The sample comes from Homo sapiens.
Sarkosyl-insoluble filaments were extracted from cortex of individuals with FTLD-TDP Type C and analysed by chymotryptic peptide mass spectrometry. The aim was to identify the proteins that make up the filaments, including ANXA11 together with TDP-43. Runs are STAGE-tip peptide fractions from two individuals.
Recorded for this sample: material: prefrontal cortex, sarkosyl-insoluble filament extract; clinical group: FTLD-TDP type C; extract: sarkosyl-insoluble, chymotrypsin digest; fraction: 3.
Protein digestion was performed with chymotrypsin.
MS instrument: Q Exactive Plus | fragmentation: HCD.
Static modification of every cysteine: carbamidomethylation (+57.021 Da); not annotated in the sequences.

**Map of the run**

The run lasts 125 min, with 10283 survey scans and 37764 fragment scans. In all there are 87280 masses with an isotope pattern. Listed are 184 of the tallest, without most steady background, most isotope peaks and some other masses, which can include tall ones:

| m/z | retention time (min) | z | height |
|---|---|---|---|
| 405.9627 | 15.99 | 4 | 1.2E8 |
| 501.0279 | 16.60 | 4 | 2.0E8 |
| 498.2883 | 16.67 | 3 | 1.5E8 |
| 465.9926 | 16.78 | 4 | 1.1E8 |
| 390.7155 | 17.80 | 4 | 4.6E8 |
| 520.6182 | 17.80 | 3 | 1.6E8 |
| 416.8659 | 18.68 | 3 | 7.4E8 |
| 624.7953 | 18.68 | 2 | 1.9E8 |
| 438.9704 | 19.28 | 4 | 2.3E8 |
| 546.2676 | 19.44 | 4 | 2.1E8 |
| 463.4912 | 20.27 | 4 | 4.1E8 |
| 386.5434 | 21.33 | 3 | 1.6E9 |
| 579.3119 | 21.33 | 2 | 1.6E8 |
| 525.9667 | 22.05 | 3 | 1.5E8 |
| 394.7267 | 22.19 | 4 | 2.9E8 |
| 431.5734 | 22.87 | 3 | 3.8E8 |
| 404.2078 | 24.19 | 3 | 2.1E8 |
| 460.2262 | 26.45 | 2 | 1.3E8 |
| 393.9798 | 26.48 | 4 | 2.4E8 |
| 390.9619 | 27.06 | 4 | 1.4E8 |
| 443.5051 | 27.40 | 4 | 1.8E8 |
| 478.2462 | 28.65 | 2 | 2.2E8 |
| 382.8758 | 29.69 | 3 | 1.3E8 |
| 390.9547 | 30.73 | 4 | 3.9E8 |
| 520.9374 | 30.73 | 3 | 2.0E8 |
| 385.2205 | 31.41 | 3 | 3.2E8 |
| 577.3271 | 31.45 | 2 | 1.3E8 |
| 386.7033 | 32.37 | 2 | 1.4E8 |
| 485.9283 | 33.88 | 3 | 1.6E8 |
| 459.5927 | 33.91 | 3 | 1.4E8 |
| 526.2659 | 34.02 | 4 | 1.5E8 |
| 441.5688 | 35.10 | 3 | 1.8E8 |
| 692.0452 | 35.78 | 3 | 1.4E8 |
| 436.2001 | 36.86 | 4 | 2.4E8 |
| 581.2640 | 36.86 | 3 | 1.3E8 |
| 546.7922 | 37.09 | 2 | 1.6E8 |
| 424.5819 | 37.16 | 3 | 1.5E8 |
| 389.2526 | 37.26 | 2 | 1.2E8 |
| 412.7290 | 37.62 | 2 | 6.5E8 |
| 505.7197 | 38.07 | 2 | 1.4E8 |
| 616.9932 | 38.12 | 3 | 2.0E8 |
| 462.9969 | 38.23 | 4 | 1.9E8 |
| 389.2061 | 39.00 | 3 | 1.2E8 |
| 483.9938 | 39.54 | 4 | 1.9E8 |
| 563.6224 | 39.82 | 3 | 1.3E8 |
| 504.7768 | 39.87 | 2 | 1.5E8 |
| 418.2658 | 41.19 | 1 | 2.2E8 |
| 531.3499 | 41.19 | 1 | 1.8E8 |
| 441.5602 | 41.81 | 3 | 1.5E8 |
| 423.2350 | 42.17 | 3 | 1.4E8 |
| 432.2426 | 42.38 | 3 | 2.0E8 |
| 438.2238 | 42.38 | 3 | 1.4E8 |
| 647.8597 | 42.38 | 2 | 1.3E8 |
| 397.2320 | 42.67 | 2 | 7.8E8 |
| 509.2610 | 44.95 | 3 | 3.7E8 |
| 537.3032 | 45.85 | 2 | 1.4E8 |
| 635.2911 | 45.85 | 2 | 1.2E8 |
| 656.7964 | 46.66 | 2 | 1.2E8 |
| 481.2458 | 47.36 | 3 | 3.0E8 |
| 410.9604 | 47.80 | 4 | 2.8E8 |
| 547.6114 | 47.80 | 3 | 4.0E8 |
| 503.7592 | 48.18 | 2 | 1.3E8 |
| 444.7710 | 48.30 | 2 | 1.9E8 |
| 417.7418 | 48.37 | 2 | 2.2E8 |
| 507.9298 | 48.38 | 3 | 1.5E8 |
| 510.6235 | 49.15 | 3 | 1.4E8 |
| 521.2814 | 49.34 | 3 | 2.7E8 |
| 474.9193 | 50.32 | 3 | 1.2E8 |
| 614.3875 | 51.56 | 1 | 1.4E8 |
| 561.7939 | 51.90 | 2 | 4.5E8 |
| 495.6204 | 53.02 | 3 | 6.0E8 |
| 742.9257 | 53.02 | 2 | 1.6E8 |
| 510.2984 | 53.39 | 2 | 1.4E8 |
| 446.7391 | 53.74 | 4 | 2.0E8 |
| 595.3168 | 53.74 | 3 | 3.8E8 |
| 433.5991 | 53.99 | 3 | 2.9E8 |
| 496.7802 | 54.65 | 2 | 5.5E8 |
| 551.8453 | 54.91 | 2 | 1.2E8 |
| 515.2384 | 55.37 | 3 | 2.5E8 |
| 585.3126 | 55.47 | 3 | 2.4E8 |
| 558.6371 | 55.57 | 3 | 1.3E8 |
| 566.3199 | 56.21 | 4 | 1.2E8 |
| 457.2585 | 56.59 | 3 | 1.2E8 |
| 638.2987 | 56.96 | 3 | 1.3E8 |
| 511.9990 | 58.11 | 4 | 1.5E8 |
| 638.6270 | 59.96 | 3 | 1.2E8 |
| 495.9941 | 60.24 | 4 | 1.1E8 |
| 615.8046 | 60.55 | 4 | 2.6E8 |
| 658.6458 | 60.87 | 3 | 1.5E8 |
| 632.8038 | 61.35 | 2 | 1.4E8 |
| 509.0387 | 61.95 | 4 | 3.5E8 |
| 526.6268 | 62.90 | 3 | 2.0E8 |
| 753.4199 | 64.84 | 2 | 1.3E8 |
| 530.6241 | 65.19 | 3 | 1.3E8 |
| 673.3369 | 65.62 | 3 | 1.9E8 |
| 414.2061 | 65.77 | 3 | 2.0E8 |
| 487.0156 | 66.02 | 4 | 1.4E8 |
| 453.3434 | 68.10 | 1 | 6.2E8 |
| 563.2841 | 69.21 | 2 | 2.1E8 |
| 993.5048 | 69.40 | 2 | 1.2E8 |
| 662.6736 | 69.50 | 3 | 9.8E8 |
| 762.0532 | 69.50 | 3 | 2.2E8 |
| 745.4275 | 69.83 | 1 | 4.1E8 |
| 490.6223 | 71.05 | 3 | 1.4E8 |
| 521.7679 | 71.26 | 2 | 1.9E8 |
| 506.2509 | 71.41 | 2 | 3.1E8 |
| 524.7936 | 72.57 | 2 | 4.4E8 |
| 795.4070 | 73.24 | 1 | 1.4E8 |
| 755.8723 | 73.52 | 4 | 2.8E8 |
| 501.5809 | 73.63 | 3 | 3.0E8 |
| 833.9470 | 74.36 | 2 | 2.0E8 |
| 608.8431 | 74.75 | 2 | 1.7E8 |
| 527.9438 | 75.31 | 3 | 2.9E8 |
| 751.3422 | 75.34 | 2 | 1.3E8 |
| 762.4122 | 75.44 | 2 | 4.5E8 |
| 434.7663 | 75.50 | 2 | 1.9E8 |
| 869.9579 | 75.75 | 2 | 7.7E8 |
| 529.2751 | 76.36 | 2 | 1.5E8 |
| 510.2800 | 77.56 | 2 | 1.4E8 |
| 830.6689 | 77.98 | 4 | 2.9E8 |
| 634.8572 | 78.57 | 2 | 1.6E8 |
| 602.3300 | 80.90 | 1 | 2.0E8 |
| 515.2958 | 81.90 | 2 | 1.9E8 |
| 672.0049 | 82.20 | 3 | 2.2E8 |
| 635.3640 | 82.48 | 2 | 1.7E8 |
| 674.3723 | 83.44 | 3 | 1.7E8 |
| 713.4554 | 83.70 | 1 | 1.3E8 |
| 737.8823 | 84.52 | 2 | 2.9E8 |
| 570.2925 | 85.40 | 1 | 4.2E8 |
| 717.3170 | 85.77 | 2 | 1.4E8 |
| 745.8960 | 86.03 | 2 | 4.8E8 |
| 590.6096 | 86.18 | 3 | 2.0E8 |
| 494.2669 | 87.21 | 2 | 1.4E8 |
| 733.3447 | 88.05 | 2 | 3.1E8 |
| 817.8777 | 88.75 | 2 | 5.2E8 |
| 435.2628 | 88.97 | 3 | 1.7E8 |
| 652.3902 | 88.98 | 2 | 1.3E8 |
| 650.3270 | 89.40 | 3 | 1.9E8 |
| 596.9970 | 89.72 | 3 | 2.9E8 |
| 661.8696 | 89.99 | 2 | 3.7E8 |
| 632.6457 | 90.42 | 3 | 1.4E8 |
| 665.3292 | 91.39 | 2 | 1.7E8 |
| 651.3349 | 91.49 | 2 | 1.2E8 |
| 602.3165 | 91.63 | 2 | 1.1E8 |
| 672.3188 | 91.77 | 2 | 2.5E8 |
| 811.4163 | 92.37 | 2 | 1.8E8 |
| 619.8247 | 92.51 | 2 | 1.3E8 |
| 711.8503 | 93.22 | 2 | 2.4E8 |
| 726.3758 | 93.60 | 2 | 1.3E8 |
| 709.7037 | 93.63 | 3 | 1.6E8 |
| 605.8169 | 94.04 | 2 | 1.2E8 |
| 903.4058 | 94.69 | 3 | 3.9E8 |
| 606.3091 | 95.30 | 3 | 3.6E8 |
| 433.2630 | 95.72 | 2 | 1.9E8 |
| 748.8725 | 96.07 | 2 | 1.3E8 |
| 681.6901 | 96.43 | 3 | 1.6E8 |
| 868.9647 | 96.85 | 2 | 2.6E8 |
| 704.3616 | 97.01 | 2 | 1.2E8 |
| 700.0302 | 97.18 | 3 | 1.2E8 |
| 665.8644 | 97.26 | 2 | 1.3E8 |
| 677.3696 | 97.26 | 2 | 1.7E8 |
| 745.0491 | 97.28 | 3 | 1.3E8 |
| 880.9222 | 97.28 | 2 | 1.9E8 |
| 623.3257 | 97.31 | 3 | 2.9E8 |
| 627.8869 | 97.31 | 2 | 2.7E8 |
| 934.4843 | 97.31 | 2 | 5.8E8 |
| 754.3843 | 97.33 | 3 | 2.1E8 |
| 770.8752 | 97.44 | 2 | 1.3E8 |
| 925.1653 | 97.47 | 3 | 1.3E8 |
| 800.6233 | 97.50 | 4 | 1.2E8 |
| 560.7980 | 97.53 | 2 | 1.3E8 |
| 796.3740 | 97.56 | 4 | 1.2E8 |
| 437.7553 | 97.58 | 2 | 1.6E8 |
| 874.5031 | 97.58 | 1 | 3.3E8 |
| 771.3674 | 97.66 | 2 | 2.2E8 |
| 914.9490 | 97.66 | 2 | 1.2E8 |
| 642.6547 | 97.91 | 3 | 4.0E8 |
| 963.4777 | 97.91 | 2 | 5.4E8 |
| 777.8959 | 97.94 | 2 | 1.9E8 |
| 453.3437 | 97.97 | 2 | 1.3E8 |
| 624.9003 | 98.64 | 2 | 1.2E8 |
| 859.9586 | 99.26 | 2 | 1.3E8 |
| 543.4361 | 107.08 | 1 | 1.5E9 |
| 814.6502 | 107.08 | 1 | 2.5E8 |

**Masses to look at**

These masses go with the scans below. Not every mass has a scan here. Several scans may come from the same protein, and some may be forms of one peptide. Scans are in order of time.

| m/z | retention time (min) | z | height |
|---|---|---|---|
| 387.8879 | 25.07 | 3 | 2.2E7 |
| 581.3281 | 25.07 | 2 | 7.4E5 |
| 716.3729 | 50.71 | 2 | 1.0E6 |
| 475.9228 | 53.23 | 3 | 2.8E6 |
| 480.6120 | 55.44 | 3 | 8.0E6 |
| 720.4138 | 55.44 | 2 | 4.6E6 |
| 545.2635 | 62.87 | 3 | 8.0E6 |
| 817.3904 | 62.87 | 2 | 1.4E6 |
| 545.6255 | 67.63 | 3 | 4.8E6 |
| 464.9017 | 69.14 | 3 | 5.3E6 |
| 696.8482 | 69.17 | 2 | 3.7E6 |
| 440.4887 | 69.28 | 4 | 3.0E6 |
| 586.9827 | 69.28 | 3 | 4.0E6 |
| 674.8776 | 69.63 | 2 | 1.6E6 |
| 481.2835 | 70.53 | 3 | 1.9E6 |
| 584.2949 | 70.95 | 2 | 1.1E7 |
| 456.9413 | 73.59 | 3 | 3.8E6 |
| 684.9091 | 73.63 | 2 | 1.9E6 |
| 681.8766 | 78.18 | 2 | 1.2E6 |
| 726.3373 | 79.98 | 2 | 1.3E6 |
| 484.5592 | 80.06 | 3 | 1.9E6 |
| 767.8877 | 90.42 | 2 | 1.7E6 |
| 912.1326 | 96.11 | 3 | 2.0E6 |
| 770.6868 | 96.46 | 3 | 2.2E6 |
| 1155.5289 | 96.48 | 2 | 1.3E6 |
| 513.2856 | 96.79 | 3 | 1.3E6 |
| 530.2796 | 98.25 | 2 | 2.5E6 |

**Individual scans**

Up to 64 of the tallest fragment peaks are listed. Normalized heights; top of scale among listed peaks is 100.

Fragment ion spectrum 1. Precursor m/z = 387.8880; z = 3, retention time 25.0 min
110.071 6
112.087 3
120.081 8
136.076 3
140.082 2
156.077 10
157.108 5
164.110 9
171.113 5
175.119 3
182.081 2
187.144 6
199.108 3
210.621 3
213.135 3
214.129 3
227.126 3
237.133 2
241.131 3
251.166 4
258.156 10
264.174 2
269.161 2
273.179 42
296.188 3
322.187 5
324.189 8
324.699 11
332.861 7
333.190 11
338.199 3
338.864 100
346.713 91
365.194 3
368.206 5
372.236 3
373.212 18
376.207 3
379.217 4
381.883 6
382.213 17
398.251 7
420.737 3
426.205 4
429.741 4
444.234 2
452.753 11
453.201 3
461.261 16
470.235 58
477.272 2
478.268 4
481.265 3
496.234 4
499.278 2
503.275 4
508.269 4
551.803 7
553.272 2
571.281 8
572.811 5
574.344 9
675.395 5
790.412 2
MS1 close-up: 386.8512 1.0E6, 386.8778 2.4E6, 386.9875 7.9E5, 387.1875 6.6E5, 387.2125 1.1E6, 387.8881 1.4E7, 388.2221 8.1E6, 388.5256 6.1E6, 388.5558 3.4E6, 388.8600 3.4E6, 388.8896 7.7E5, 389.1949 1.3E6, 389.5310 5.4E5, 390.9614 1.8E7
Identified fragments:
y(2): 322.19
y(4)(2+): 296.19
y(5)(2+): 346.71
y(7)(2+): 452.75
y(8)(2+): 503.28
b(2): 258.16
b(4): 470.24
b(5): 571.28
b(7)(2+): 420.74
y(3)-17: 461.26
y(4)-17: 574.34
y(5)-17: 675.40
y(5)-17(2+): 338.20
y(6)-17: 790.41
b(2)-17: 241.13
b(5)-18: 553.27
precursor-18(3+): 381.88
precursor-17(3+): 382.21
int(TP-28): 171.11
int(TP): 199.11
Imm-R-17: 112.09
Imm-F: 120.08
Top hit: RTPDTIRRF, confident, 99%
From: Clathrin heavy chain 1 (CLTC, Q00610)

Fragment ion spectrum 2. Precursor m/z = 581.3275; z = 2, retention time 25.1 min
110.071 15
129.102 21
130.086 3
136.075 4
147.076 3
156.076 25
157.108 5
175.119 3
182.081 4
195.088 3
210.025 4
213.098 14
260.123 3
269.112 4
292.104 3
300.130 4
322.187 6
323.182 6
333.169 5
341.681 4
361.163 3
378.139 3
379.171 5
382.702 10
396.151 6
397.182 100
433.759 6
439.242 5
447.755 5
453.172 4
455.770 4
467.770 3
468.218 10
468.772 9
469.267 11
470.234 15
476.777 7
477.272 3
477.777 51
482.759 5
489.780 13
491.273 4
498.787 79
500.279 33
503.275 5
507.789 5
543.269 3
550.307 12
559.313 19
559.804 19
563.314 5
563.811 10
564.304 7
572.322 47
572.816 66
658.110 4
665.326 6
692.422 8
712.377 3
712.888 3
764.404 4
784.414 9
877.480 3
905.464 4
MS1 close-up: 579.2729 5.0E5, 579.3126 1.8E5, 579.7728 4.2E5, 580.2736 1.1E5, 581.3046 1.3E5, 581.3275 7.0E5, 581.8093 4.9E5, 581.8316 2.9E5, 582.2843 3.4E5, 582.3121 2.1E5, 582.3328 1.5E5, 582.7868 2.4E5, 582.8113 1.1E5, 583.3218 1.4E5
Same neutral mass as scan 1, at another charge and at about the same time. Recurring here: that scan's b(4), y(2) and y(8)(2+).
Identified fragments:
y(2): 322.19
y(5): 692.42
y(8)(2+): 503.28
b(4): 470.23
b(8)(2+): 498.79
b(8)-18(2+): 489.78
precursor-18(2+): 572.32
precursor-17(2+): 572.82
Top hit: RTPDTIRRF, fairly confident, 85%
From: Clathrin heavy chain 1 (CLTC, Q00610)

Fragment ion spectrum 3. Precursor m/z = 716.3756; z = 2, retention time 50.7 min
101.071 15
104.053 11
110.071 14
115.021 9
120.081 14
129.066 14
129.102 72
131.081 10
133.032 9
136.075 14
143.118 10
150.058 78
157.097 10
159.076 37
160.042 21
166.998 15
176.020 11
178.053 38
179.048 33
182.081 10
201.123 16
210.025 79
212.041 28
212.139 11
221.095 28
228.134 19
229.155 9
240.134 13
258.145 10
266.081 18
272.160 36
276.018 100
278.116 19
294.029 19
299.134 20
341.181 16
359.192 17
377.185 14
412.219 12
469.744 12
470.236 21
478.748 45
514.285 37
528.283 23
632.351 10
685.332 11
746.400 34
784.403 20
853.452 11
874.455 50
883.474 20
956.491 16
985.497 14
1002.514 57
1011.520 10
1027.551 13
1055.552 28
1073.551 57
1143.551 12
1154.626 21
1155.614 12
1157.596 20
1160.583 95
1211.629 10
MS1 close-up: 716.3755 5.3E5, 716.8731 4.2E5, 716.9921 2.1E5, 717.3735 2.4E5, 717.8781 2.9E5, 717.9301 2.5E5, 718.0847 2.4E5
Identified fragments:
y(1): 150.06
y(2): 221.10
y(3): 278.12
y(4): 377.19
y(6): 632.35
y(7): 746.40
y(8): 874.46
y(9): 1002.51
y(10): 1073.55
y(11): 1160.58
b(2): 159.08
b(3): 272.16
b(4): 359.19
b(9): 956.49
b(9)(2+): 478.75
b(10): 1055.55
b(10)(2+): 528.28
b(11): 1154.63
y(11)-17: 1143.55
b(4)-18: 341.18
b(5)-18: 412.22
b(9)-18(2+): 469.74
b(9)-17(2+): 470.24
a(2): 131.08
int(GA): 129.07
int(VG-28): 129.10
int(VG): 157.10
int(IS): 201.12
int(VGA): 228.13
int(GIS-18): 240.13
int(GIS): 258.15
Imm-Q: 101.07
Imm-M: 104.05
Top hit: TGISAQQNRVVGAM, confident, 99%
From: Clathrin heavy chain 1 (CLTC, Q00610)

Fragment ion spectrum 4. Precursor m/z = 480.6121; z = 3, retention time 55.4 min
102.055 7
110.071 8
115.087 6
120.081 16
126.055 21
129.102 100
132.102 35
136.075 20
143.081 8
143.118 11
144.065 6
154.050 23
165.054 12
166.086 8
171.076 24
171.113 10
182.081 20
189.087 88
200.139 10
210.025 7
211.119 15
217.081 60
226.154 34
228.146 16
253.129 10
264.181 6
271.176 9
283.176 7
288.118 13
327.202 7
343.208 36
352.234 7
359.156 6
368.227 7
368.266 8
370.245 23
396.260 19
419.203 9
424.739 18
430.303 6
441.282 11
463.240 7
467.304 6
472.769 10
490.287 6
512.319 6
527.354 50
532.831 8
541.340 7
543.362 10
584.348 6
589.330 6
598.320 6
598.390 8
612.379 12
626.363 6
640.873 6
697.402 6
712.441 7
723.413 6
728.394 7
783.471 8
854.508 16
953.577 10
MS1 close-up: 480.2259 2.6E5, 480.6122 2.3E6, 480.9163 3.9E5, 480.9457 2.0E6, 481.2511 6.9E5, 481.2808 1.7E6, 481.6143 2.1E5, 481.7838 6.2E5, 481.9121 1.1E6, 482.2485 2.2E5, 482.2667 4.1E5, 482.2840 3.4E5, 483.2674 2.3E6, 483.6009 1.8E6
Identified fragments:
y(1): 132.10
y(4): 430.30
y(5): 527.35
y(5)(2+): 264.18
y(6): 598.39
y(7): 712.44
y(8): 783.47
y(9): 854.51
y(10): 953.58
y(11)(2+): 541.34
y(13)(2+): 612.38
b(2): 217.08
b(3): 288.12
b(4): 359.16
b(8): 728.39
b(13)(2+): 598.32
y(11)-17(2+): 532.83
a(2): 189.09
int(AAK): 271.18
int(PKG): 283.18
int(AAKV): 370.25
int(PKGI): 396.26
Imm-E: 102.06
Top hit: SEAAKVAANAPKGIL, confident, 99%
From: Clathrin heavy chain 1 (CLTC, Q00610)

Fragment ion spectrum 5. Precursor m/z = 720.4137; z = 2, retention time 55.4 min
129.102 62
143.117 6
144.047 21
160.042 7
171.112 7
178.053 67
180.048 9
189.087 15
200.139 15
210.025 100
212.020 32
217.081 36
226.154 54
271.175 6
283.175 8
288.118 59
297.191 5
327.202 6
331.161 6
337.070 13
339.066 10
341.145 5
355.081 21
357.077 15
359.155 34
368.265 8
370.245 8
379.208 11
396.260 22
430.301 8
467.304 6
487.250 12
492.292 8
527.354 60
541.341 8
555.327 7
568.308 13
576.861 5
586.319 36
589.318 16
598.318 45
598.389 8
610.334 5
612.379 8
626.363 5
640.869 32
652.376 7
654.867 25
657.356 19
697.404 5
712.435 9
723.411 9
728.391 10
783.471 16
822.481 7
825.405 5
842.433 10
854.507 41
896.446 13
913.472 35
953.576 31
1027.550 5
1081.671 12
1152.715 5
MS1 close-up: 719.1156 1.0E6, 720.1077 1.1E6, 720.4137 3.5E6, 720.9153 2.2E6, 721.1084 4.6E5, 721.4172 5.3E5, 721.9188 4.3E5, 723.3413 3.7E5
The same neutral mass as scan 4, in a different charge state and at about the same time. The peaks in common include scan 4's y(5), y(6), y(7), y(8), y(9), y(10), y(11)(2+) and y(13)(2+).
Identified fragments:
y(4): 430.30
y(5): 527.35
y(6): 598.39
y(7): 712.44
y(8): 783.47
y(9): 854.51
y(10): 953.58
y(11): 1081.67
y(11)(2+): 541.34
y(12): 1152.72
y(12)(2+): 576.86
y(13)(2+): 612.38
b(2): 217.08
b(3): 288.12
b(4): 359.16
b(5): 487.25
b(6): 586.32
b(7): 657.36
b(8): 728.39
b(9): 842.43
b(10): 913.47
b(13)(2+): 598.32
b(14)(2+): 654.87
b(4)-18: 341.15
b(6)-18: 568.31
b(9)-17: 825.41
b(10)-17: 896.45
b(13)-18(2+): 589.32
a(2): 189.09
a(4): 331.16
int(VA-28): 143.12
int(VA): 171.11
int(AK): 200.14
int(PK): 226.15
int(AAK): 271.18
int(PKG): 283.18
int(APK): 297.19
int(AAKV): 370.25
int(PKGI): 396.26
Top hit: SEAAKVAANAPKGIL, confident, 99%
From: Clathrin heavy chain 1 (CLTC, Q00610)

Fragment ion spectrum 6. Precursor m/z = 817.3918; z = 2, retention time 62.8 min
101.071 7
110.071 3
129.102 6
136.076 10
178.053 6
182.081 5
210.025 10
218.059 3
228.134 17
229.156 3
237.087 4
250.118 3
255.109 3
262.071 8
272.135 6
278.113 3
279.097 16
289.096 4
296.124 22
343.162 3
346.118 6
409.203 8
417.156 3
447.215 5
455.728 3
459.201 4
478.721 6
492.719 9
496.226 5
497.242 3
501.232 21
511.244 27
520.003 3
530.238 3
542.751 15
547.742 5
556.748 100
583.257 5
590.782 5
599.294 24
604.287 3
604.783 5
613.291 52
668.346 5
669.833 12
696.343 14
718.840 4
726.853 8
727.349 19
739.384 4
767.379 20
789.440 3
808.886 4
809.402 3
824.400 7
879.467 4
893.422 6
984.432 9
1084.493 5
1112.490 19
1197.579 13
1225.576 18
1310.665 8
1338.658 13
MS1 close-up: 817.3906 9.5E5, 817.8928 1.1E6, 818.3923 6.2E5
Identified fragments:
y(1): 182.08
y(2): 296.12
y(3): 409.20
b(2): 272.14
b(4): 496.23
b(5): 583.26
b(6): 696.34
b(7): 767.38
b(8): 824.40
b(9): 984.43
b(9)(2+): 492.72
b(10): 1112.49
b(10)(2+): 556.75
b(11): 1225.58
b(11)(2+): 613.29
b(12): 1338.66
b(12)(2+): 669.83
b(13)(2+): 726.85
y(2)-18: 278.11
y(2)-17: 279.10
b(2)-17: 255.11
b(10)-18(2+): 547.74
b(11)-18(2+): 604.29
b(11)-17(2+): 604.78
a(6): 668.35
a(7): 739.38
a(10): 1084.49
a(11): 1197.58
a(12): 1310.67
int(GC): 218.06
int(IN): 228.13
int(CQ): 289.10
int(GCQ): 346.12
int(AGCQ): 417.16
int(GCQI): 459.20
Imm-Q: 101.07
Imm-H: 110.07
Imm-Y: 136.08
Top hit: DRHSSLAGCQIINY, tentative, 55% or DRSHSLAGCQIINY, tentative, 40%
Two adjacent residues could be the other way round.
From: Clathrin heavy chain 1 (CLTC, Q00610), if the peptide is right

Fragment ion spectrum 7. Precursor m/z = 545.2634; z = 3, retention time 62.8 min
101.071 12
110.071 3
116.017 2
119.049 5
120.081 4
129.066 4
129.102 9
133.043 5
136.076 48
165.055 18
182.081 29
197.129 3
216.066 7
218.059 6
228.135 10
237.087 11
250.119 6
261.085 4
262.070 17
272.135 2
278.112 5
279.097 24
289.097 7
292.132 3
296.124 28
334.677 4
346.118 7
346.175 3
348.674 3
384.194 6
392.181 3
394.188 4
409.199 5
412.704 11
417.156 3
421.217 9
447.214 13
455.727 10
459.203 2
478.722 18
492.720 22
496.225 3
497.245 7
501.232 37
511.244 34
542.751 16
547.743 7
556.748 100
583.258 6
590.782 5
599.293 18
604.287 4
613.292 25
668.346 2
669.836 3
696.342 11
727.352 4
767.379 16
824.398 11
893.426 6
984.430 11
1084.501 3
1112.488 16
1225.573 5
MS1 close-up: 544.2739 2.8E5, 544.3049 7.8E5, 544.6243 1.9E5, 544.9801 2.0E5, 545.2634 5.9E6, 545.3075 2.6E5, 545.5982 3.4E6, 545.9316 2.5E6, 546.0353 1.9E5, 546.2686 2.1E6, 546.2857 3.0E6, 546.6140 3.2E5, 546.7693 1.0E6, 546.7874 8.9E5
Identified fragments:
y(1): 182.08
y(2): 296.12
y(11)(3+): 409.20
b(2): 272.14
b(4): 496.23
b(5): 583.26
b(5)(2+): 292.13
b(6): 696.34
b(6)(2+): 348.67
b(7): 767.38
b(7)(2+): 384.19
b(8): 824.40
b(8)(2+): 412.70
b(9): 984.43
b(9)(2+): 492.72
b(10): 1112.49
b(10)(2+): 556.75
b(11): 1225.57
b(11)(2+): 613.29
b(12)(2+): 669.84
y(2)-18: 278.11
y(2)-17: 279.10
y(3)-17: 392.18
b(10)-18(2+): 547.74
b(11)-18(2+): 604.29
a(6): 668.35
a(10): 1084.50
int(AG): 129.07
int(GC): 218.06
int(IN): 228.14
int(CQ): 289.10
int(GCQ): 346.12
int(AGCQ): 417.16
int(GCQI): 459.20
Imm-Q: 101.07
Imm-H: 110.07
Imm-C(cam): 133.04
Imm-Y: 136.08
Top hit: DRHSSLAGCQIINY, confident, 98%
From: Clathrin heavy chain 1 (CLTC, Q00610)

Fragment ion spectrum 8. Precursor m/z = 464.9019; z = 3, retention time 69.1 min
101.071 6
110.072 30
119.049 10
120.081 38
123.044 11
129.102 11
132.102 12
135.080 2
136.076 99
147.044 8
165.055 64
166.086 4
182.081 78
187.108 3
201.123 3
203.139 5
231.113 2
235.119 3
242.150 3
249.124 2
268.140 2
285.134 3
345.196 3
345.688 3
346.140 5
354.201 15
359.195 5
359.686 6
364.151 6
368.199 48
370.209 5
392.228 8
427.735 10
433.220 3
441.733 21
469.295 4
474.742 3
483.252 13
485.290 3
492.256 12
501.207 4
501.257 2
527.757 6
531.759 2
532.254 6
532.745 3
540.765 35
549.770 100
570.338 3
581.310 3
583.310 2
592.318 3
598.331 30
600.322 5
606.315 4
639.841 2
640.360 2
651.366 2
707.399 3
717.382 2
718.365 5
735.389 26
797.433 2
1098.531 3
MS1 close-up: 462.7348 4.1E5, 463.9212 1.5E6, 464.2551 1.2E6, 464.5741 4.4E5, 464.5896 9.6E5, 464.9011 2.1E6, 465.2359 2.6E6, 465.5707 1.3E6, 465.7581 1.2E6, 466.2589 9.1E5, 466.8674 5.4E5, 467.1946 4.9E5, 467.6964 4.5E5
Identified fragments:
y(1): 182.08
b(5): 598.33
b(6): 735.39
b(6)(2+): 368.20
b(7)(2+): 441.73
b(8)(2+): 492.26
b(9): 1098.53
b(9)(2+): 549.77
b(10)(2+): 606.32
b(2)-17: 268.14
b(5)-17: 581.31
b(6)-18: 717.38
b(6)-17: 718.37
b(6)-18(2+): 359.20
b(6)-17(2+): 359.69
b(7)-17(2+): 433.22
b(8)-18(2+): 483.25
b(9)-18(2+): 540.77
a(1): 101.07
a(5): 570.34
a(6): 707.40
int(FT-18): 231.11
int(FT): 249.12
int(HF): 285.13
int(FTD-18): 346.14
int(FTD): 364.15
int(HFTD): 501.21
Imm-H: 110.07
Imm-F: 120.08
Imm-Y: 136.08
Top hit: QRALEHFTDLY, confident, 99%
From: Clathrin heavy chain 1 (CLTC, Q00610)

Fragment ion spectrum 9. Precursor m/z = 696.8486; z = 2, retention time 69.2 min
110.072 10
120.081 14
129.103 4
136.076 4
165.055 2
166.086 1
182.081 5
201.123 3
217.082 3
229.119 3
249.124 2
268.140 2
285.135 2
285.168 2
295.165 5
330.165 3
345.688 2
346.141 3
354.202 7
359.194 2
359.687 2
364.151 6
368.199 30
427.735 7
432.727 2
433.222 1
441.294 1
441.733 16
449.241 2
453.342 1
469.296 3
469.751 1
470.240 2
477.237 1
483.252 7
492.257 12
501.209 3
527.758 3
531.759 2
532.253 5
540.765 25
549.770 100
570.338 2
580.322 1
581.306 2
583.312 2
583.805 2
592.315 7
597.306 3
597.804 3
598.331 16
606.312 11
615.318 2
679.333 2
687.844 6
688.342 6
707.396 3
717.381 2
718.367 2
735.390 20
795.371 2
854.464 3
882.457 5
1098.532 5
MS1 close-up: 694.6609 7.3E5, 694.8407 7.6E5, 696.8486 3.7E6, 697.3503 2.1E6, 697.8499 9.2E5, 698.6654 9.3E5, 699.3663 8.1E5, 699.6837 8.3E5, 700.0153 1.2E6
Same neutral mass as scan 8, in a different charge state and at about the same time. Shared peaks include that scan's b(6), b(6)(2+), b(7)(2+), b(8)(2+), b(9), b(9)(2+), b(10)(2+) and y(1).
Identified fragments:
y(1): 182.08
y(2): 295.17
y(6): 795.37
b(2): 285.17
b(5): 598.33
b(6): 735.39
b(6)(2+): 368.20
b(7): 882.46
b(7)(2+): 441.73
b(8)(2+): 492.26
b(9): 1098.53
b(9)(2+): 549.77
b(10)(2+): 606.31
b(2)-17: 268.14
b(5)-18: 580.32
b(5)-17: 581.31
b(6)-18: 717.38
b(6)-17: 718.37
b(6)-18(2+): 359.19
b(6)-17(2+): 359.69
b(7)-18(2+): 432.73
b(7)-17(2+): 433.22
b(8)-18(2+): 483.25
b(9)-18(2+): 540.77
b(10)-18(2+): 597.31
b(10)-17(2+): 597.80
a(5): 570.34
a(6): 707.40
a(7): 854.46
precursor-18(2+): 687.84
precursor-17(2+): 688.34
int(DL-28): 201.12
int(TD): 217.08
int(DL): 229.12
int(FT): 249.12
int(HF): 285.14
int(TDL): 330.17
int(FTD-18): 346.14
int(FTD): 364.15
int(FTDL): 477.24
int(HFTD): 501.21
Imm-H: 110.07
Imm-F: 120.08
Imm-Y: 136.08
Top hit: QRALEHFTDLY, confident, 99%
From: Clathrin heavy chain 1 (CLTC, Q00610)

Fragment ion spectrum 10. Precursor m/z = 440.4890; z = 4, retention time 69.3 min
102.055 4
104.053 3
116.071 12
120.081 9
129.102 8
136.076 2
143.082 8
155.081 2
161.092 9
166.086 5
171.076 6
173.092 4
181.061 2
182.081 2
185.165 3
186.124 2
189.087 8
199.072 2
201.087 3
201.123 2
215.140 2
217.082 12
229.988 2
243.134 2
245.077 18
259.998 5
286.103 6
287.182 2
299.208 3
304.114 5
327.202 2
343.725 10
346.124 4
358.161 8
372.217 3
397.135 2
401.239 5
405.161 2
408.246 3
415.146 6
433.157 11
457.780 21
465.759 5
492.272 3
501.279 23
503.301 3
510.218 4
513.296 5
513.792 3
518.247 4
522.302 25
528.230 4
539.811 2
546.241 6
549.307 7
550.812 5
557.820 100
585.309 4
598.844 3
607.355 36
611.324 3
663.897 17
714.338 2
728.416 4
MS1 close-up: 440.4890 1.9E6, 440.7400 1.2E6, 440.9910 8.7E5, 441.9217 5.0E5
Identified fragments:
y(5)(2+): 343.73
y(6)(2+): 408.25
y(7)(2+): 457.78
y(8)(2+): 522.30
y(9)(2+): 557.82
y(9)(3+): 372.22
y(10)(2+): 607.36
y(11)(2+): 663.90
y(12)(2+): 728.42
b(2): 189.09
b(3): 304.11
b(4): 433.16
b(5): 546.24
y(8)-18(2+): 513.30
y(8)-17(2+): 513.79
y(9)-17(2+): 549.31
y(10)-17(2+): 598.84
b(2)-18: 171.08
b(3)-18: 286.10
b(4)-18: 415.15
b(5)-18: 528.23
a(2): 161.09
a(4): 405.16
a(5): 518.25
int(AE-28): 173.09
int(TD-18): 199.07
int(AE): 201.09
int(EL-28): 215.14
int(TD): 217.08
int(EL): 243.13
int(DE): 245.08
int(TDE): 346.12
int(DEL): 358.16
Imm-E: 102.06
Top hit: STDELVAEVEKRNRL, confident, 99%
From: Clathrin heavy chain 1 (CLTC, Q00610) (or a close relative)

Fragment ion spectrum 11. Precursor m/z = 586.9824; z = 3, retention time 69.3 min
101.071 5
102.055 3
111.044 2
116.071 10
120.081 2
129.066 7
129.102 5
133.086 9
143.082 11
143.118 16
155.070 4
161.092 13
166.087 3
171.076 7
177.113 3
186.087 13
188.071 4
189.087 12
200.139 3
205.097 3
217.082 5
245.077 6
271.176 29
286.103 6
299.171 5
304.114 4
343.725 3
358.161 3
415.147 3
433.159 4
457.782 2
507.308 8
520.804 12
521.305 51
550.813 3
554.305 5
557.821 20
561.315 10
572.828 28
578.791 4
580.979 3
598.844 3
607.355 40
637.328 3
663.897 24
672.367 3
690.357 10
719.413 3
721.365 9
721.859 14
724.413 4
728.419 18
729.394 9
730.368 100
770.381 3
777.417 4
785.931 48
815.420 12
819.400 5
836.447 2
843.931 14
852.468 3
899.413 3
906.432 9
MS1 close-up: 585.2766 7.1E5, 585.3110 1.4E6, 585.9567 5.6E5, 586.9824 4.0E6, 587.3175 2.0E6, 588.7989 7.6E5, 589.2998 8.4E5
Same neutral mass as scan 10, in a different charge state and at about the same time. Shared peaks include that scan's b(3), b(4), y(5)(2+), y(7)(2+), y(9)(2+), y(10)(2+), y(11)(2+) and y(12)(2+).
Identified fragments:
y(5)(2+): 343.73
y(7)(2+): 457.78
y(9)(2+): 557.82
y(10)(2+): 607.36
y(11)(2+): 663.90
y(12)(2+): 728.42
y(13)(2+): 785.93
b(2): 189.09
b(3): 304.11
b(4): 433.16
y(2)-17: 271.18
y(10)-17(2+): 598.84
y(12)-18(2+): 719.41
y(13)-17(2+): 777.42
b(2)-18: 171.08
b(3)-18: 286.10
b(4)-18: 415.15
a(2): 161.09
precursor-18(3+): 580.98
int(DEL): 358.16
Imm-E: 102.06
Top hit: STDELVAEVEKRNRL, confident, 99%
From: Clathrin heavy chain 1 (CLTC, Q00610) (or a close relative)

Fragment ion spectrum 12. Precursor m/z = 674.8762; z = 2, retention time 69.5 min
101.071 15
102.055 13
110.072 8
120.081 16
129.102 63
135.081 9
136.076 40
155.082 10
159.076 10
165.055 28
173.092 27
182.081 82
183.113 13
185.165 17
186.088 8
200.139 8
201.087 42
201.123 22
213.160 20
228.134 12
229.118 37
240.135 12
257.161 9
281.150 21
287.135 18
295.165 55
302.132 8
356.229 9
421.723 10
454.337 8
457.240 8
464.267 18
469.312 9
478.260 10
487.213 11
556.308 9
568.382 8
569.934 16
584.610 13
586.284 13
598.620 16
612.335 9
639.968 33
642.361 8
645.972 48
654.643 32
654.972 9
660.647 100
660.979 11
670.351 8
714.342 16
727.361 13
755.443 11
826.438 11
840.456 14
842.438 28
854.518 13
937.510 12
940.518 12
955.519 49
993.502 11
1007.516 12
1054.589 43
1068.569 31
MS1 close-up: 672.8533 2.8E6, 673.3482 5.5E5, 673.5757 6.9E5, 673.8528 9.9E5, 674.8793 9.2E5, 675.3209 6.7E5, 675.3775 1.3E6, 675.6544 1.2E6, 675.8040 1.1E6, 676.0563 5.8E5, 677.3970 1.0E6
Identified fragments:
y(1): 182.08
y(2): 295.17
b(2): 201.09
b(3): 302.13
b(5): 487.21
b(6): 586.28
b(7): 714.34
b(8): 842.44
b(8)(2+): 421.72
b(9): 955.52
b(9)(2+): 478.26
b(10): 1054.59
b(9)-18: 937.51
a(2): 173.09
int(TGQ): 287.14
int(VQK): 356.23
int(KIVL): 454.34
int(VQKI): 469.31
Imm-Q: 101.07
Imm-E: 102.06
Imm-Y: 136.08
Top hit: AETGQVQKIVLY, confident, 99%
From: Clathrin heavy chain 1 (CLTC, Q00610)

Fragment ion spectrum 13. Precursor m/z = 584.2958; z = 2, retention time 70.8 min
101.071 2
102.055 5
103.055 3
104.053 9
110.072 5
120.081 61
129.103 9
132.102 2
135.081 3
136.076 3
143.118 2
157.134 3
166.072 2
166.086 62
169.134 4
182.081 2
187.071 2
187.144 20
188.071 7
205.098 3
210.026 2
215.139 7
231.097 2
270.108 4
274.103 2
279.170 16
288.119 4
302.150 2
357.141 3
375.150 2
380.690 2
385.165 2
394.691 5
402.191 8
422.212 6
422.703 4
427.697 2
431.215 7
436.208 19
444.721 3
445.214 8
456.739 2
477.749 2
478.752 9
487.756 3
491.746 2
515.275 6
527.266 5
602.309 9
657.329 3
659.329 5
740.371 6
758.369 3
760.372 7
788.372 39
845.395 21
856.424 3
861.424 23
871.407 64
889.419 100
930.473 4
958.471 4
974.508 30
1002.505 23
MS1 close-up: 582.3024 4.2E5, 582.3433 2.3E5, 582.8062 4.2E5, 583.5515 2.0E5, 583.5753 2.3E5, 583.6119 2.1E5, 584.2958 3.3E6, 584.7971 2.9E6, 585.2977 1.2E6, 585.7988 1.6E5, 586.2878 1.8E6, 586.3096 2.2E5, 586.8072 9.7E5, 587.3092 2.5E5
Identified fragments:
y(1): 166.09
y(2): 279.17
b(3): 402.19
b(4): 515.28
b(5): 602.31
b(6): 659.33
b(7): 788.37
b(7)(2+): 394.69
b(8): 889.42
b(8)(2+): 445.21
b(9): 1002.51
b(3)-17: 385.17
b(8)-18: 871.41
b(8)-18(2+): 436.21
a(7): 760.37
a(8): 861.42
a(9): 974.51
int(GE): 187.07
int(TI-28): 187.14
int(TI): 215.14
int(ET): 231.10
int(GET-18): 270.11
int(SGE): 274.10
int(GET): 288.12
int(SGET): 375.15
Imm-E: 102.06
Imm-M: 104.05
Imm-F: 120.08
Top hit: MNRISGETIF, confident, 98%
From: Clathrin heavy chain 1 (CLTC, Q00610)

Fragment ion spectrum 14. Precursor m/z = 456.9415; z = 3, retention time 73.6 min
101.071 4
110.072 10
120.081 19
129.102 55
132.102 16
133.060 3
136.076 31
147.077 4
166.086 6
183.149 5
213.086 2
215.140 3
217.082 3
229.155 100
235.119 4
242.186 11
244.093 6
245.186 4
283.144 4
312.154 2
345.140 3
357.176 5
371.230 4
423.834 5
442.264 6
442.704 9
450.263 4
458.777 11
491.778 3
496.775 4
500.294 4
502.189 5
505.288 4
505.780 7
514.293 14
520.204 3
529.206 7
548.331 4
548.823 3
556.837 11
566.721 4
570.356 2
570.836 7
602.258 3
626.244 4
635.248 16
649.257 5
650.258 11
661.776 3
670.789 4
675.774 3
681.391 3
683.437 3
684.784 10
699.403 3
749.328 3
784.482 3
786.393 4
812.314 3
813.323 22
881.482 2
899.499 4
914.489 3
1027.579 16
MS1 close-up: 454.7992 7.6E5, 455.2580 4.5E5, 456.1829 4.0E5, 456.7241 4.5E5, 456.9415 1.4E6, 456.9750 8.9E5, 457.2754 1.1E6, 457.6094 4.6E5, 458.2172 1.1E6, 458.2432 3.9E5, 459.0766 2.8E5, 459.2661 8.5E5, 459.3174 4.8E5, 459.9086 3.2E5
Identified fragments:
y(1): 132.10
y(2): 229.16
b(2): 242.19
b(3): 371.23
b(4): 442.26
b(5): 570.36
b(6): 683.44
b(7): 784.48
b(8)(2+): 450.26
b(9): 1027.58
b(9)(2+): 514.29
b(10)(2+): 570.84
b(9)-18(2+): 505.29
b(9)-17(2+): 505.78
int(TDQ): 345.14
int(DQL): 357.18
Imm-Q: 101.07
Top hit: LKEAKLTDQLPL, confident, 99%
From: Clathrin heavy chain 1 (CLTC, Q00610) (or a close relative)

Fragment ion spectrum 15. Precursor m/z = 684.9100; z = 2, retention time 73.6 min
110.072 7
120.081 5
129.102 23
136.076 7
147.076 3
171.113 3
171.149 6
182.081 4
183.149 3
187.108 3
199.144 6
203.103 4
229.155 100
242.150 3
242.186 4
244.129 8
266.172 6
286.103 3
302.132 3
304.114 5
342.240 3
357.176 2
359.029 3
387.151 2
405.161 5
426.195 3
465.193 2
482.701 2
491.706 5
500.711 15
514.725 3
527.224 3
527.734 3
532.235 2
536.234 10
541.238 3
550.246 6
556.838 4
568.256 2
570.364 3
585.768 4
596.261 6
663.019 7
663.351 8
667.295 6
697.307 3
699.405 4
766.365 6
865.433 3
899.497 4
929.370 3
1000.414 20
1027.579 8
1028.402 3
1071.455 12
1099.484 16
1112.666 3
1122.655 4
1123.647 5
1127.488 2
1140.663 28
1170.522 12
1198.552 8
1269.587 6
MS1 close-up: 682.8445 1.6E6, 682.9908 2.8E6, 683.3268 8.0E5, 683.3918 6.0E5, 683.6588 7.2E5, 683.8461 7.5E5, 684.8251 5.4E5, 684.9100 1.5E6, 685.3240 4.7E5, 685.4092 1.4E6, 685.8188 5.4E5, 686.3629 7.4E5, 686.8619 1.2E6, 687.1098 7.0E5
The same neutral mass as scan 14, in a different charge state and at about the same time. The peaks in common include that scan's b(2), b(5), b(9) and y(2).
Identified fragments:
y(2): 229.16
y(3): 342.24
b(2): 242.19
b(5): 570.36
b(9): 1027.58
b(10): 1140.66
b(10)-18: 1122.66
b(10)-17: 1123.65
a(10): 1112.67
int(DQL): 357.18
Top hit: LKEAKLTDQLPL, fairly confident, 90%
From: Clathrin heavy chain 1 (CLTC, Q00610) (or a close relative)

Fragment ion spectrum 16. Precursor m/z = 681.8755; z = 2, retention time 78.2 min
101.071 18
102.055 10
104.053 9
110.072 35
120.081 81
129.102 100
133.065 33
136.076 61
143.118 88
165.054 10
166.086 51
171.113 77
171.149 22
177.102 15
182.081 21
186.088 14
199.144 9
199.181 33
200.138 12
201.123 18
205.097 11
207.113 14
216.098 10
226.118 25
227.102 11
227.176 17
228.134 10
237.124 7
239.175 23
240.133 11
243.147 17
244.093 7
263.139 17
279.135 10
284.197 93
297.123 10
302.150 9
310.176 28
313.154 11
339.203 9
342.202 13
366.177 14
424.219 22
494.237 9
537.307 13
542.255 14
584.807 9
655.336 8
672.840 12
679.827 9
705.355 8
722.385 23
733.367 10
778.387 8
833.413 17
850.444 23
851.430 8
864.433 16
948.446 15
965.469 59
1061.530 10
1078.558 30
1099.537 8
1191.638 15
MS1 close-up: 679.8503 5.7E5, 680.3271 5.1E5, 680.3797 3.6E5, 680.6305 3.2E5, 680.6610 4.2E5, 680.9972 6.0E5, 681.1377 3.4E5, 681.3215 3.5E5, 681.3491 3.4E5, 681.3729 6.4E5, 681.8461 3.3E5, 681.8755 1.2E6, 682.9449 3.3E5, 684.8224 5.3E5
Identified fragments:
y(1): 182.08
y(2): 310.18
y(3): 424.22
y(4): 537.31
y(6): 722.39
y(7): 850.44
y(8): 965.47
y(9): 1078.56
y(10): 1191.64
b(2): 171.11
b(3): 284.20
y(6)-17: 705.36
y(7)-17: 833.41
y(8)-17: 948.45
y(9)-17: 1061.53
a(2): 143.12
int(QG): 186.09
int(IL-28): 199.18
int(LN-28): 200.14
int(DQ-28): 216.10
int(IL): 227.18
int(LN): 228.13
int(NK): 243.15
int(DQ): 244.09
int(LLD): 342.20
Imm-Q: 101.07
Imm-Y: 136.08
Top hit: GILLDQGQLNKY picked at isotope +1, confident, 99%
From: Clathrin heavy chain 1 (CLTC, Q00610)

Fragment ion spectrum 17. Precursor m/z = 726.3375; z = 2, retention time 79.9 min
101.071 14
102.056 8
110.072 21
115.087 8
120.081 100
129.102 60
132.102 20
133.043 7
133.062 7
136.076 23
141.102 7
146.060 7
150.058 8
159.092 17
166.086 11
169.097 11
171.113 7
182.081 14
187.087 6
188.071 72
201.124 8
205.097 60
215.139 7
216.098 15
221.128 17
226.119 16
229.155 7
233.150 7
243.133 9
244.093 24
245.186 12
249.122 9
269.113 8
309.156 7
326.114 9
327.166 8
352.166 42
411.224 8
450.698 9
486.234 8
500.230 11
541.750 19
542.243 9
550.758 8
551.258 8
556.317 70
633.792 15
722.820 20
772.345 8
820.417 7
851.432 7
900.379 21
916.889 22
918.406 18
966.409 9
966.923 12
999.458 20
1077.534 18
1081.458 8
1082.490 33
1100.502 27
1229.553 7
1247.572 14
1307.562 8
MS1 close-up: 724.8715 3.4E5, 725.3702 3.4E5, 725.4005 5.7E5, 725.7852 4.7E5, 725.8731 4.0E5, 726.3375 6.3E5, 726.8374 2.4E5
Identified fragments:
y(1): 205.10
y(2): 352.17
b(8): 900.38
b(8)(2+): 450.70
b(9): 999.46
b(9)(2+): 500.23
b(10): 1100.50
b(10)(2+): 550.76
b(11): 1247.57
y(1)-18: 187.09
b(10)-18: 1082.49
b(10)-18(2+): 541.75
b(10)-17(2+): 542.24
b(11)-18: 1229.55
Imm-H: 110.07
Imm-F: 120.08
Imm-W: 159.09
b(10)(2+) isotope: 551.26
Top hit: KAHTMTDDVTFW, fairly confident, 85%
From: Clathrin heavy chain 1 (CLTC, Q00610)

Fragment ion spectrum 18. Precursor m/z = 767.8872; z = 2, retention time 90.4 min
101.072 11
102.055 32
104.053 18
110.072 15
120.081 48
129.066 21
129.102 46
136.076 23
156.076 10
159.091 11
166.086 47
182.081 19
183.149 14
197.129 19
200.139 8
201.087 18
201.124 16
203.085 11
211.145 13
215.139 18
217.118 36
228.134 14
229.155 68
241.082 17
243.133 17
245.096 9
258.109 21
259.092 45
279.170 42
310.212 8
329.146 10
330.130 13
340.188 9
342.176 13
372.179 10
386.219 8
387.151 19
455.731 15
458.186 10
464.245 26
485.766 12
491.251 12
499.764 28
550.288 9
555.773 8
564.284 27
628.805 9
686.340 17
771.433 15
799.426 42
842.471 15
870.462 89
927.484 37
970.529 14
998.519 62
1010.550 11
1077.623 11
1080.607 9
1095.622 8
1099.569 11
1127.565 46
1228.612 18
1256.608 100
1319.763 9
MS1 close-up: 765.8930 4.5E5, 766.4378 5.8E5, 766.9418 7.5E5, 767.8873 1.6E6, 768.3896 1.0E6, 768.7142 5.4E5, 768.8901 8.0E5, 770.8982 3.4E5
Identified fragments:
y(1): 166.09
y(2): 279.17
b(2): 203.09
b(6): 686.34
b(7): 799.43
b(8): 870.46
b(9): 927.48
b(9)(2+): 464.25
b(10): 998.52
b(10)(2+): 499.76
b(11): 1127.57
b(11)(2+): 564.28
b(12): 1256.61
b(12)(2+): 628.81
b(9)-17(2+): 455.73
b(10)-17(2+): 491.25
b(11)-17(2+): 555.77
a(7): 771.43
a(8): 842.47
a(10): 970.53
a(11): 1099.57
a(12): 1228.61
int(AG-28): 101.07
int(AG): 129.07
int(NL-28): 200.14
int(AE): 201.09
int(EL-28): 215.14
int(NL): 228.13
int(EE-18): 241.08
int(EL): 243.13
int(GAE): 258.11
int(EE): 259.09
int(AGAE): 329.15
int(AEE): 330.13
int(NNL): 342.18
int(EEL): 372.18
int(GAEE): 387.15
Imm-E: 102.06
Imm-M: 104.05
Imm-F: 120.08
Top hit: MAVRNNLAGAEELF, confident, 99%
From: Clathrin heavy chain 1 (CLTC, Q00610)

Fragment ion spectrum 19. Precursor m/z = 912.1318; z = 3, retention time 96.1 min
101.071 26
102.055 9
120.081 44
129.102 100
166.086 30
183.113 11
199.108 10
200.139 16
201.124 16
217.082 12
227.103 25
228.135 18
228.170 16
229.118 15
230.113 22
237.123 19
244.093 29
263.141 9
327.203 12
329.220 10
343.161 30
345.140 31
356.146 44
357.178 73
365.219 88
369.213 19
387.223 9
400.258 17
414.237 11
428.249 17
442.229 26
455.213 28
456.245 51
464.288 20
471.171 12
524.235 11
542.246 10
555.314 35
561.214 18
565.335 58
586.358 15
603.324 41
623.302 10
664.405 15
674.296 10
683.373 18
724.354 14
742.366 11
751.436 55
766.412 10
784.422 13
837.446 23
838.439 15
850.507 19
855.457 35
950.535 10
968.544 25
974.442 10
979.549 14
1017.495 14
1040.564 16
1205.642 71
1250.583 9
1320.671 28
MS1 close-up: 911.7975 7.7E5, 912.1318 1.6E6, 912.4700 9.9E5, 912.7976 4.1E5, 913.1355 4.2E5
Identified fragments:
y(1): 166.09
y(2): 237.12
y(3): 365.22
y(3)(2+): 183.11
y(4): 464.29
y(5): 565.34
y(6): 664.41
y(7): 751.44
y(8): 850.51
y(9): 979.55
y(11): 1205.64
y(11)(2+): 603.32
y(12): 1320.67
b(2): 229.12
b(3): 357.18
b(4): 456.25
b(5): 555.31
b(6): 683.37
b(7): 784.42
b(8): 855.46
b(9): 968.54
y(19)-17(2+): 1017.50
b(7)-18: 766.41
b(8)-18: 837.45
b(8)-17: 838.44
b(9)-18: 950.54
a(2): 201.12
a(4): 428.25
int(PE-28): 199.11
int(KA): 200.14
int(SE): 217.08
int(PE): 227.10
int(QV): 228.14
int(VK): 228.17
int(QT): 230.11
int(DQ): 244.09
int(QVV): 327.20
int(TVK): 329.22
int(DQV): 343.16
int(TQD): 345.14
int(PEE): 356.15
int(VSVT): 387.22
int(TVKA): 400.26
int(QTAL): 414.24
int(DQVV): 442.23
int(PEEV): 455.21
int(DPEE): 471.17
int(PEEVS): 542.25
Imm-Q: 101.07
Imm-E: 102.06
Imm-F: 120.08
Top hit: IDQVVQTALSETQDPEEVSVTVKAF picked at isotope +1, confident, 98%
From: Clathrin heavy chain 1 (CLTC, Q00610)

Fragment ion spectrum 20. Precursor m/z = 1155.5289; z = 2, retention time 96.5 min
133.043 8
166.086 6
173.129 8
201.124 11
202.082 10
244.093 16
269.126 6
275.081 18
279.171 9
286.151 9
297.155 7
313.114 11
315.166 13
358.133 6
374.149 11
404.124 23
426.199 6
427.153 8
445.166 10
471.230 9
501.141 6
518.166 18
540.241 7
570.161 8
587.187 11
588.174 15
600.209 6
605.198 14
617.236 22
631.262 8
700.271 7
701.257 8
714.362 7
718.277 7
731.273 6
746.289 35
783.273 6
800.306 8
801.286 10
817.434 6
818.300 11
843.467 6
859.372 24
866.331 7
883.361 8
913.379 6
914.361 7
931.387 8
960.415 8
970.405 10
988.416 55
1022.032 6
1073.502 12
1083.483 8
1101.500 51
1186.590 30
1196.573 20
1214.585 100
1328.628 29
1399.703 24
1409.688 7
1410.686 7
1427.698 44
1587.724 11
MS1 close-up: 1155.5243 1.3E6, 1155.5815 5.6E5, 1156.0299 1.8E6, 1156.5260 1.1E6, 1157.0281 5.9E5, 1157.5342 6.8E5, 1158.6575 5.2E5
Identified fragments:
y(1): 166.09
y(2): 279.17
y(7): 883.36
b(2): 286.15
b(4): 471.23
b(5): 631.26
b(6): 746.29
b(7): 859.37
b(8): 988.42
b(9): 1101.50
b(10): 1214.59
b(11): 1328.63
b(12): 1427.70
b(13): 1587.72
y(7)-17: 866.33
b(2)-17: 269.13
b(8)-18: 970.41
b(9)-18: 1083.48
b(10)-18: 1196.57
b(12)-18: 1409.69
a(8): 960.42
a(9): 1073.50
a(10): 1186.59
a(12): 1399.70
int(SL-28): 173.13
int(SL): 201.12
int(NS): 202.08
int(NE): 244.09
int(CN): 275.08
int(NSL-18): 297.16
int(NSL): 315.17
int(NEN): 358.13
int(NVC): 374.15
int(QCD): 404.12
int(NENS): 445.17
int(CNEN): 518.17
Imm-C(cam): 133.04
b(12)-18 isotope: 1410.69
Top hit: ERGQCDLELINVCNENSLF, confident, 99%
From: Clathrin heavy chain 1 (CLTC, Q00610)

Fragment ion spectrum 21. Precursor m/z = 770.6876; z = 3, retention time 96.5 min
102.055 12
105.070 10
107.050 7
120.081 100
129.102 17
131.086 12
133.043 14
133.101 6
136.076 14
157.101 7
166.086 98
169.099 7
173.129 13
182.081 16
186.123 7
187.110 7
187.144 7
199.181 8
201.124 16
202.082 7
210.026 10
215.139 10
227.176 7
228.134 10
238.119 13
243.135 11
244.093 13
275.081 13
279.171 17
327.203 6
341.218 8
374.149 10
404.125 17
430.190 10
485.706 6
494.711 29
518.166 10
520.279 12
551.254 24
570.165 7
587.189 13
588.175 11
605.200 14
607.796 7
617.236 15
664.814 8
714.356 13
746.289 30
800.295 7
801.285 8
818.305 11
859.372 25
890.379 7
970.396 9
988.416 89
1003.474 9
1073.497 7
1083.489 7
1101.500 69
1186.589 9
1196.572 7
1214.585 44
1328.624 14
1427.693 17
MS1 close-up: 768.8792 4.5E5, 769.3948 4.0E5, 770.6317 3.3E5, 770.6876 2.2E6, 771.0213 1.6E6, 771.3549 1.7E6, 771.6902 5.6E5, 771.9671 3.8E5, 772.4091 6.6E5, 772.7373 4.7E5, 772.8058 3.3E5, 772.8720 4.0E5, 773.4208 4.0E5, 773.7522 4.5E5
Same neutral mass as scan 20, in a different charge state and at about the same time. The peaks in common include scan 20's b(7), b(8), b(9), b(10), b(11), b(12), y(1) and y(2).
Identified fragments:
y(1): 166.09
y(2): 279.17
b(6): 746.29
b(7): 859.37
b(7)(2+): 430.19
b(8): 988.42
b(8)(2+): 494.71
b(9): 1101.50
b(9)(2+): 551.25
b(10): 1214.59
b(10)(2+): 607.80
b(11): 1328.62
b(11)(2+): 664.81
b(12): 1427.69
b(12)(2+): 714.36
b(8)-18(2+): 485.71
b(9)-18: 1083.49
b(10)-18: 1196.57
a(1): 102.06
a(10): 1186.59
int(SL-28): 173.13
int(LI-28): 199.18
int(SL): 201.12
int(NS): 202.08
int(LE-28): 215.14
int(LI): 227.18
int(IN): 228.13
int(LE): 243.14
int(NE): 244.09
int(CN): 275.08
int(INV): 327.20
int(LIN): 341.22
int(NVC): 374.15
int(QCD): 404.13
int(CNEN): 518.17
Imm-F: 120.08
Imm-C(cam): 133.04
Top hit: ERGQCDLELINVCNENSLF, confident, 99%
From: Clathrin heavy chain 1 (CLTC, Q00610)

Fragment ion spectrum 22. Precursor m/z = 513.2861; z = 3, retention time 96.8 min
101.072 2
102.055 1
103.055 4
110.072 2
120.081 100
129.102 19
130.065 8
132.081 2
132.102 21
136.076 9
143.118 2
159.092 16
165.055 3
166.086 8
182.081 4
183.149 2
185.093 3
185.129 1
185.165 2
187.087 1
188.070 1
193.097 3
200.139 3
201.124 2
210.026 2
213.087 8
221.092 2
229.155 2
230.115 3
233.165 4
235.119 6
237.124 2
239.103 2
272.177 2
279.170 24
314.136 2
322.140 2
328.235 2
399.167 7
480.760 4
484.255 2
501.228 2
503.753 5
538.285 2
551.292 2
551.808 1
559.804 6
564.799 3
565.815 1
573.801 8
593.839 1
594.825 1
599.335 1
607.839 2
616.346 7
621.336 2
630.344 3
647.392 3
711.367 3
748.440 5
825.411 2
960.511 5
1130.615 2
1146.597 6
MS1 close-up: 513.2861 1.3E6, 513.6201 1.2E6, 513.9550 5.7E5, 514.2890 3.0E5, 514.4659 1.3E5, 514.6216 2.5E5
Identified fragments:
y(1): 132.10
y(2): 279.17
b(2): 200.14
b(3): 328.24
b(6): 647.39
b(7): 748.44
b(9): 960.51
b(9)(2+): 480.76
b(10): 1146.60
b(10)(2+): 573.80
b(11)(2+): 630.34
b(10)-18(2+): 564.80
b(11)-18(2+): 621.34
int(PD-28): 185.09
int(GY-28): 193.10
int(PD): 213.09
int(GY): 221.09
int(TPD): 314.14
int(GYT): 322.14
int(PDW): 399.17
Imm-F: 120.08
Imm-Y: 136.08
Imm-W: 159.09
Top hit: AKKVGYTPDWIFL, confident, 99%
From: Clathrin heavy chain 1 (CLTC, Q00610) (or a close relative)

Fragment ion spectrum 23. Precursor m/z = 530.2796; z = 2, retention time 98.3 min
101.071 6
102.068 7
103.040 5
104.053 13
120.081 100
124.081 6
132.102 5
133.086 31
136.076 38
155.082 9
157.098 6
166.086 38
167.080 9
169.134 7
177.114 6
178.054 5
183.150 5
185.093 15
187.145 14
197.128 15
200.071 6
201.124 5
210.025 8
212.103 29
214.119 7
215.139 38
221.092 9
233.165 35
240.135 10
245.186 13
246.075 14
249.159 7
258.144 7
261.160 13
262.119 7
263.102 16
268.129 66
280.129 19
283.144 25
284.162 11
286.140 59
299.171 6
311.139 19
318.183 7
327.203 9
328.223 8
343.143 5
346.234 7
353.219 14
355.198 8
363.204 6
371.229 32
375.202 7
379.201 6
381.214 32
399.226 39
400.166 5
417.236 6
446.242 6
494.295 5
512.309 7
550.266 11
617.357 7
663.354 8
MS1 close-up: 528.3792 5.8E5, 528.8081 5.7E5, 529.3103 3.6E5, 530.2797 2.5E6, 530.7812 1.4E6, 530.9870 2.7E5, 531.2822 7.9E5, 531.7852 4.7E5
Identified fragments:
y(1): 166.09
y(2): 280.13
y(3): 379.20
b(2): 311.14
y(2)-18: 262.12
y(2)-17: 263.10
b(5)-18: 550.27
b(6)-18: 663.35
a(2): 283.14
int(LGS-18): 240.14
int(LGS): 258.14
int(FLG): 318.18
int(IVN): 327.20
int(LGSI): 371.23
Imm-F: 120.08
Imm-Y: 136.08
Top hit: YFLGSIVNF, leaning, 80%
From: Clathrin heavy chain 1 (CLTC, Q00610) (or a close relative), if the peptide is right

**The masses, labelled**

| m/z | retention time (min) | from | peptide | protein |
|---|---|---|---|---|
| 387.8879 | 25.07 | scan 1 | RTPDTIRRF | CLTC |
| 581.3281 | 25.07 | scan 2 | RTPDTIRRF | CLTC |
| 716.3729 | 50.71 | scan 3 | TGISAQQNRVVGAM | CLTC |
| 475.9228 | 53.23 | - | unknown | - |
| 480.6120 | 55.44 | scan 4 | SEAAKVAANAPKGIL | CLTC |
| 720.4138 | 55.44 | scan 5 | SEAAKVAANAPKGIL | CLTC |
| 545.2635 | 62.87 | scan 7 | DRHSSLAGCQIINY | CLTC |
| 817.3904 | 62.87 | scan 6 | DRHSSLAGCQIINY (uncertain) | CLTC, if the peptide is right |
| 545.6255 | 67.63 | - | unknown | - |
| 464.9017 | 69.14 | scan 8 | QRALEHFTDLY | CLTC |
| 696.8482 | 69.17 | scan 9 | QRALEHFTDLY | CLTC |
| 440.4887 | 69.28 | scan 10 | STDELVAEVEKRNRL | CLTC (or a close relative) |
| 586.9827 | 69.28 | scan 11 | STDELVAEVEKRNRL | CLTC (or a close relative) |
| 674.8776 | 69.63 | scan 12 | AETGQVQKIVLY | CLTC |
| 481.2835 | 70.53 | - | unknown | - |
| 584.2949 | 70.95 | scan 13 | MNRISGETIF | CLTC |
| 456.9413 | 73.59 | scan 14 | LKEAKLTDQLPL | CLTC (or a close relative) |
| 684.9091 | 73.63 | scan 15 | LKEAKLTDQLPL | CLTC (or a close relative) |
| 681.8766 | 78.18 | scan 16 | GILLDQGQLNKY picked at isotope +1 | CLTC |
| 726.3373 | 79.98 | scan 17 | KAHTMTDDVTFW | CLTC |
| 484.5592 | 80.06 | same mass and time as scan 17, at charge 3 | KAHTMTDDVTFW | CLTC |
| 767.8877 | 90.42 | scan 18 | MAVRNNLAGAEELF | CLTC |
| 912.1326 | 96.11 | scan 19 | IDQVVQTALSETQDPEEVSVTVKAF picked at isotope +1 | CLTC |
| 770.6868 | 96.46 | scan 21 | ERGQCDLELINVCNENSLF | CLTC |
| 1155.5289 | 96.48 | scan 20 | ERGQCDLELINVCNENSLF | CLTC |
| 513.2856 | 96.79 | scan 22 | AKKVGYTPDWIFL | CLTC (or a close relative) |
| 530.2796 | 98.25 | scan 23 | YFLGSIVNF (uncertain) | CLTC (or a close relative), if the peptide is right |

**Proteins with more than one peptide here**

- Scans 1, 2, 3, 4, 5, 7, 8, 9, 10, 11, 12, 13, 14, 15, 16, 17, 18, 19, 20, 21 and 22: 15 peptides of Clathrin heavy chain 1 (CLTC, Q00610). These scans cover residues 100-111, 143-156, 168-181, 295-304, 351-364, 378-401, 419-430, 493-517, 624-634, 763-774, 841-855, 922-940 and 971-995 of its 1675 residues. 3 of the peptides could also come from a close relative. Scans 6 and 23 may belong here too.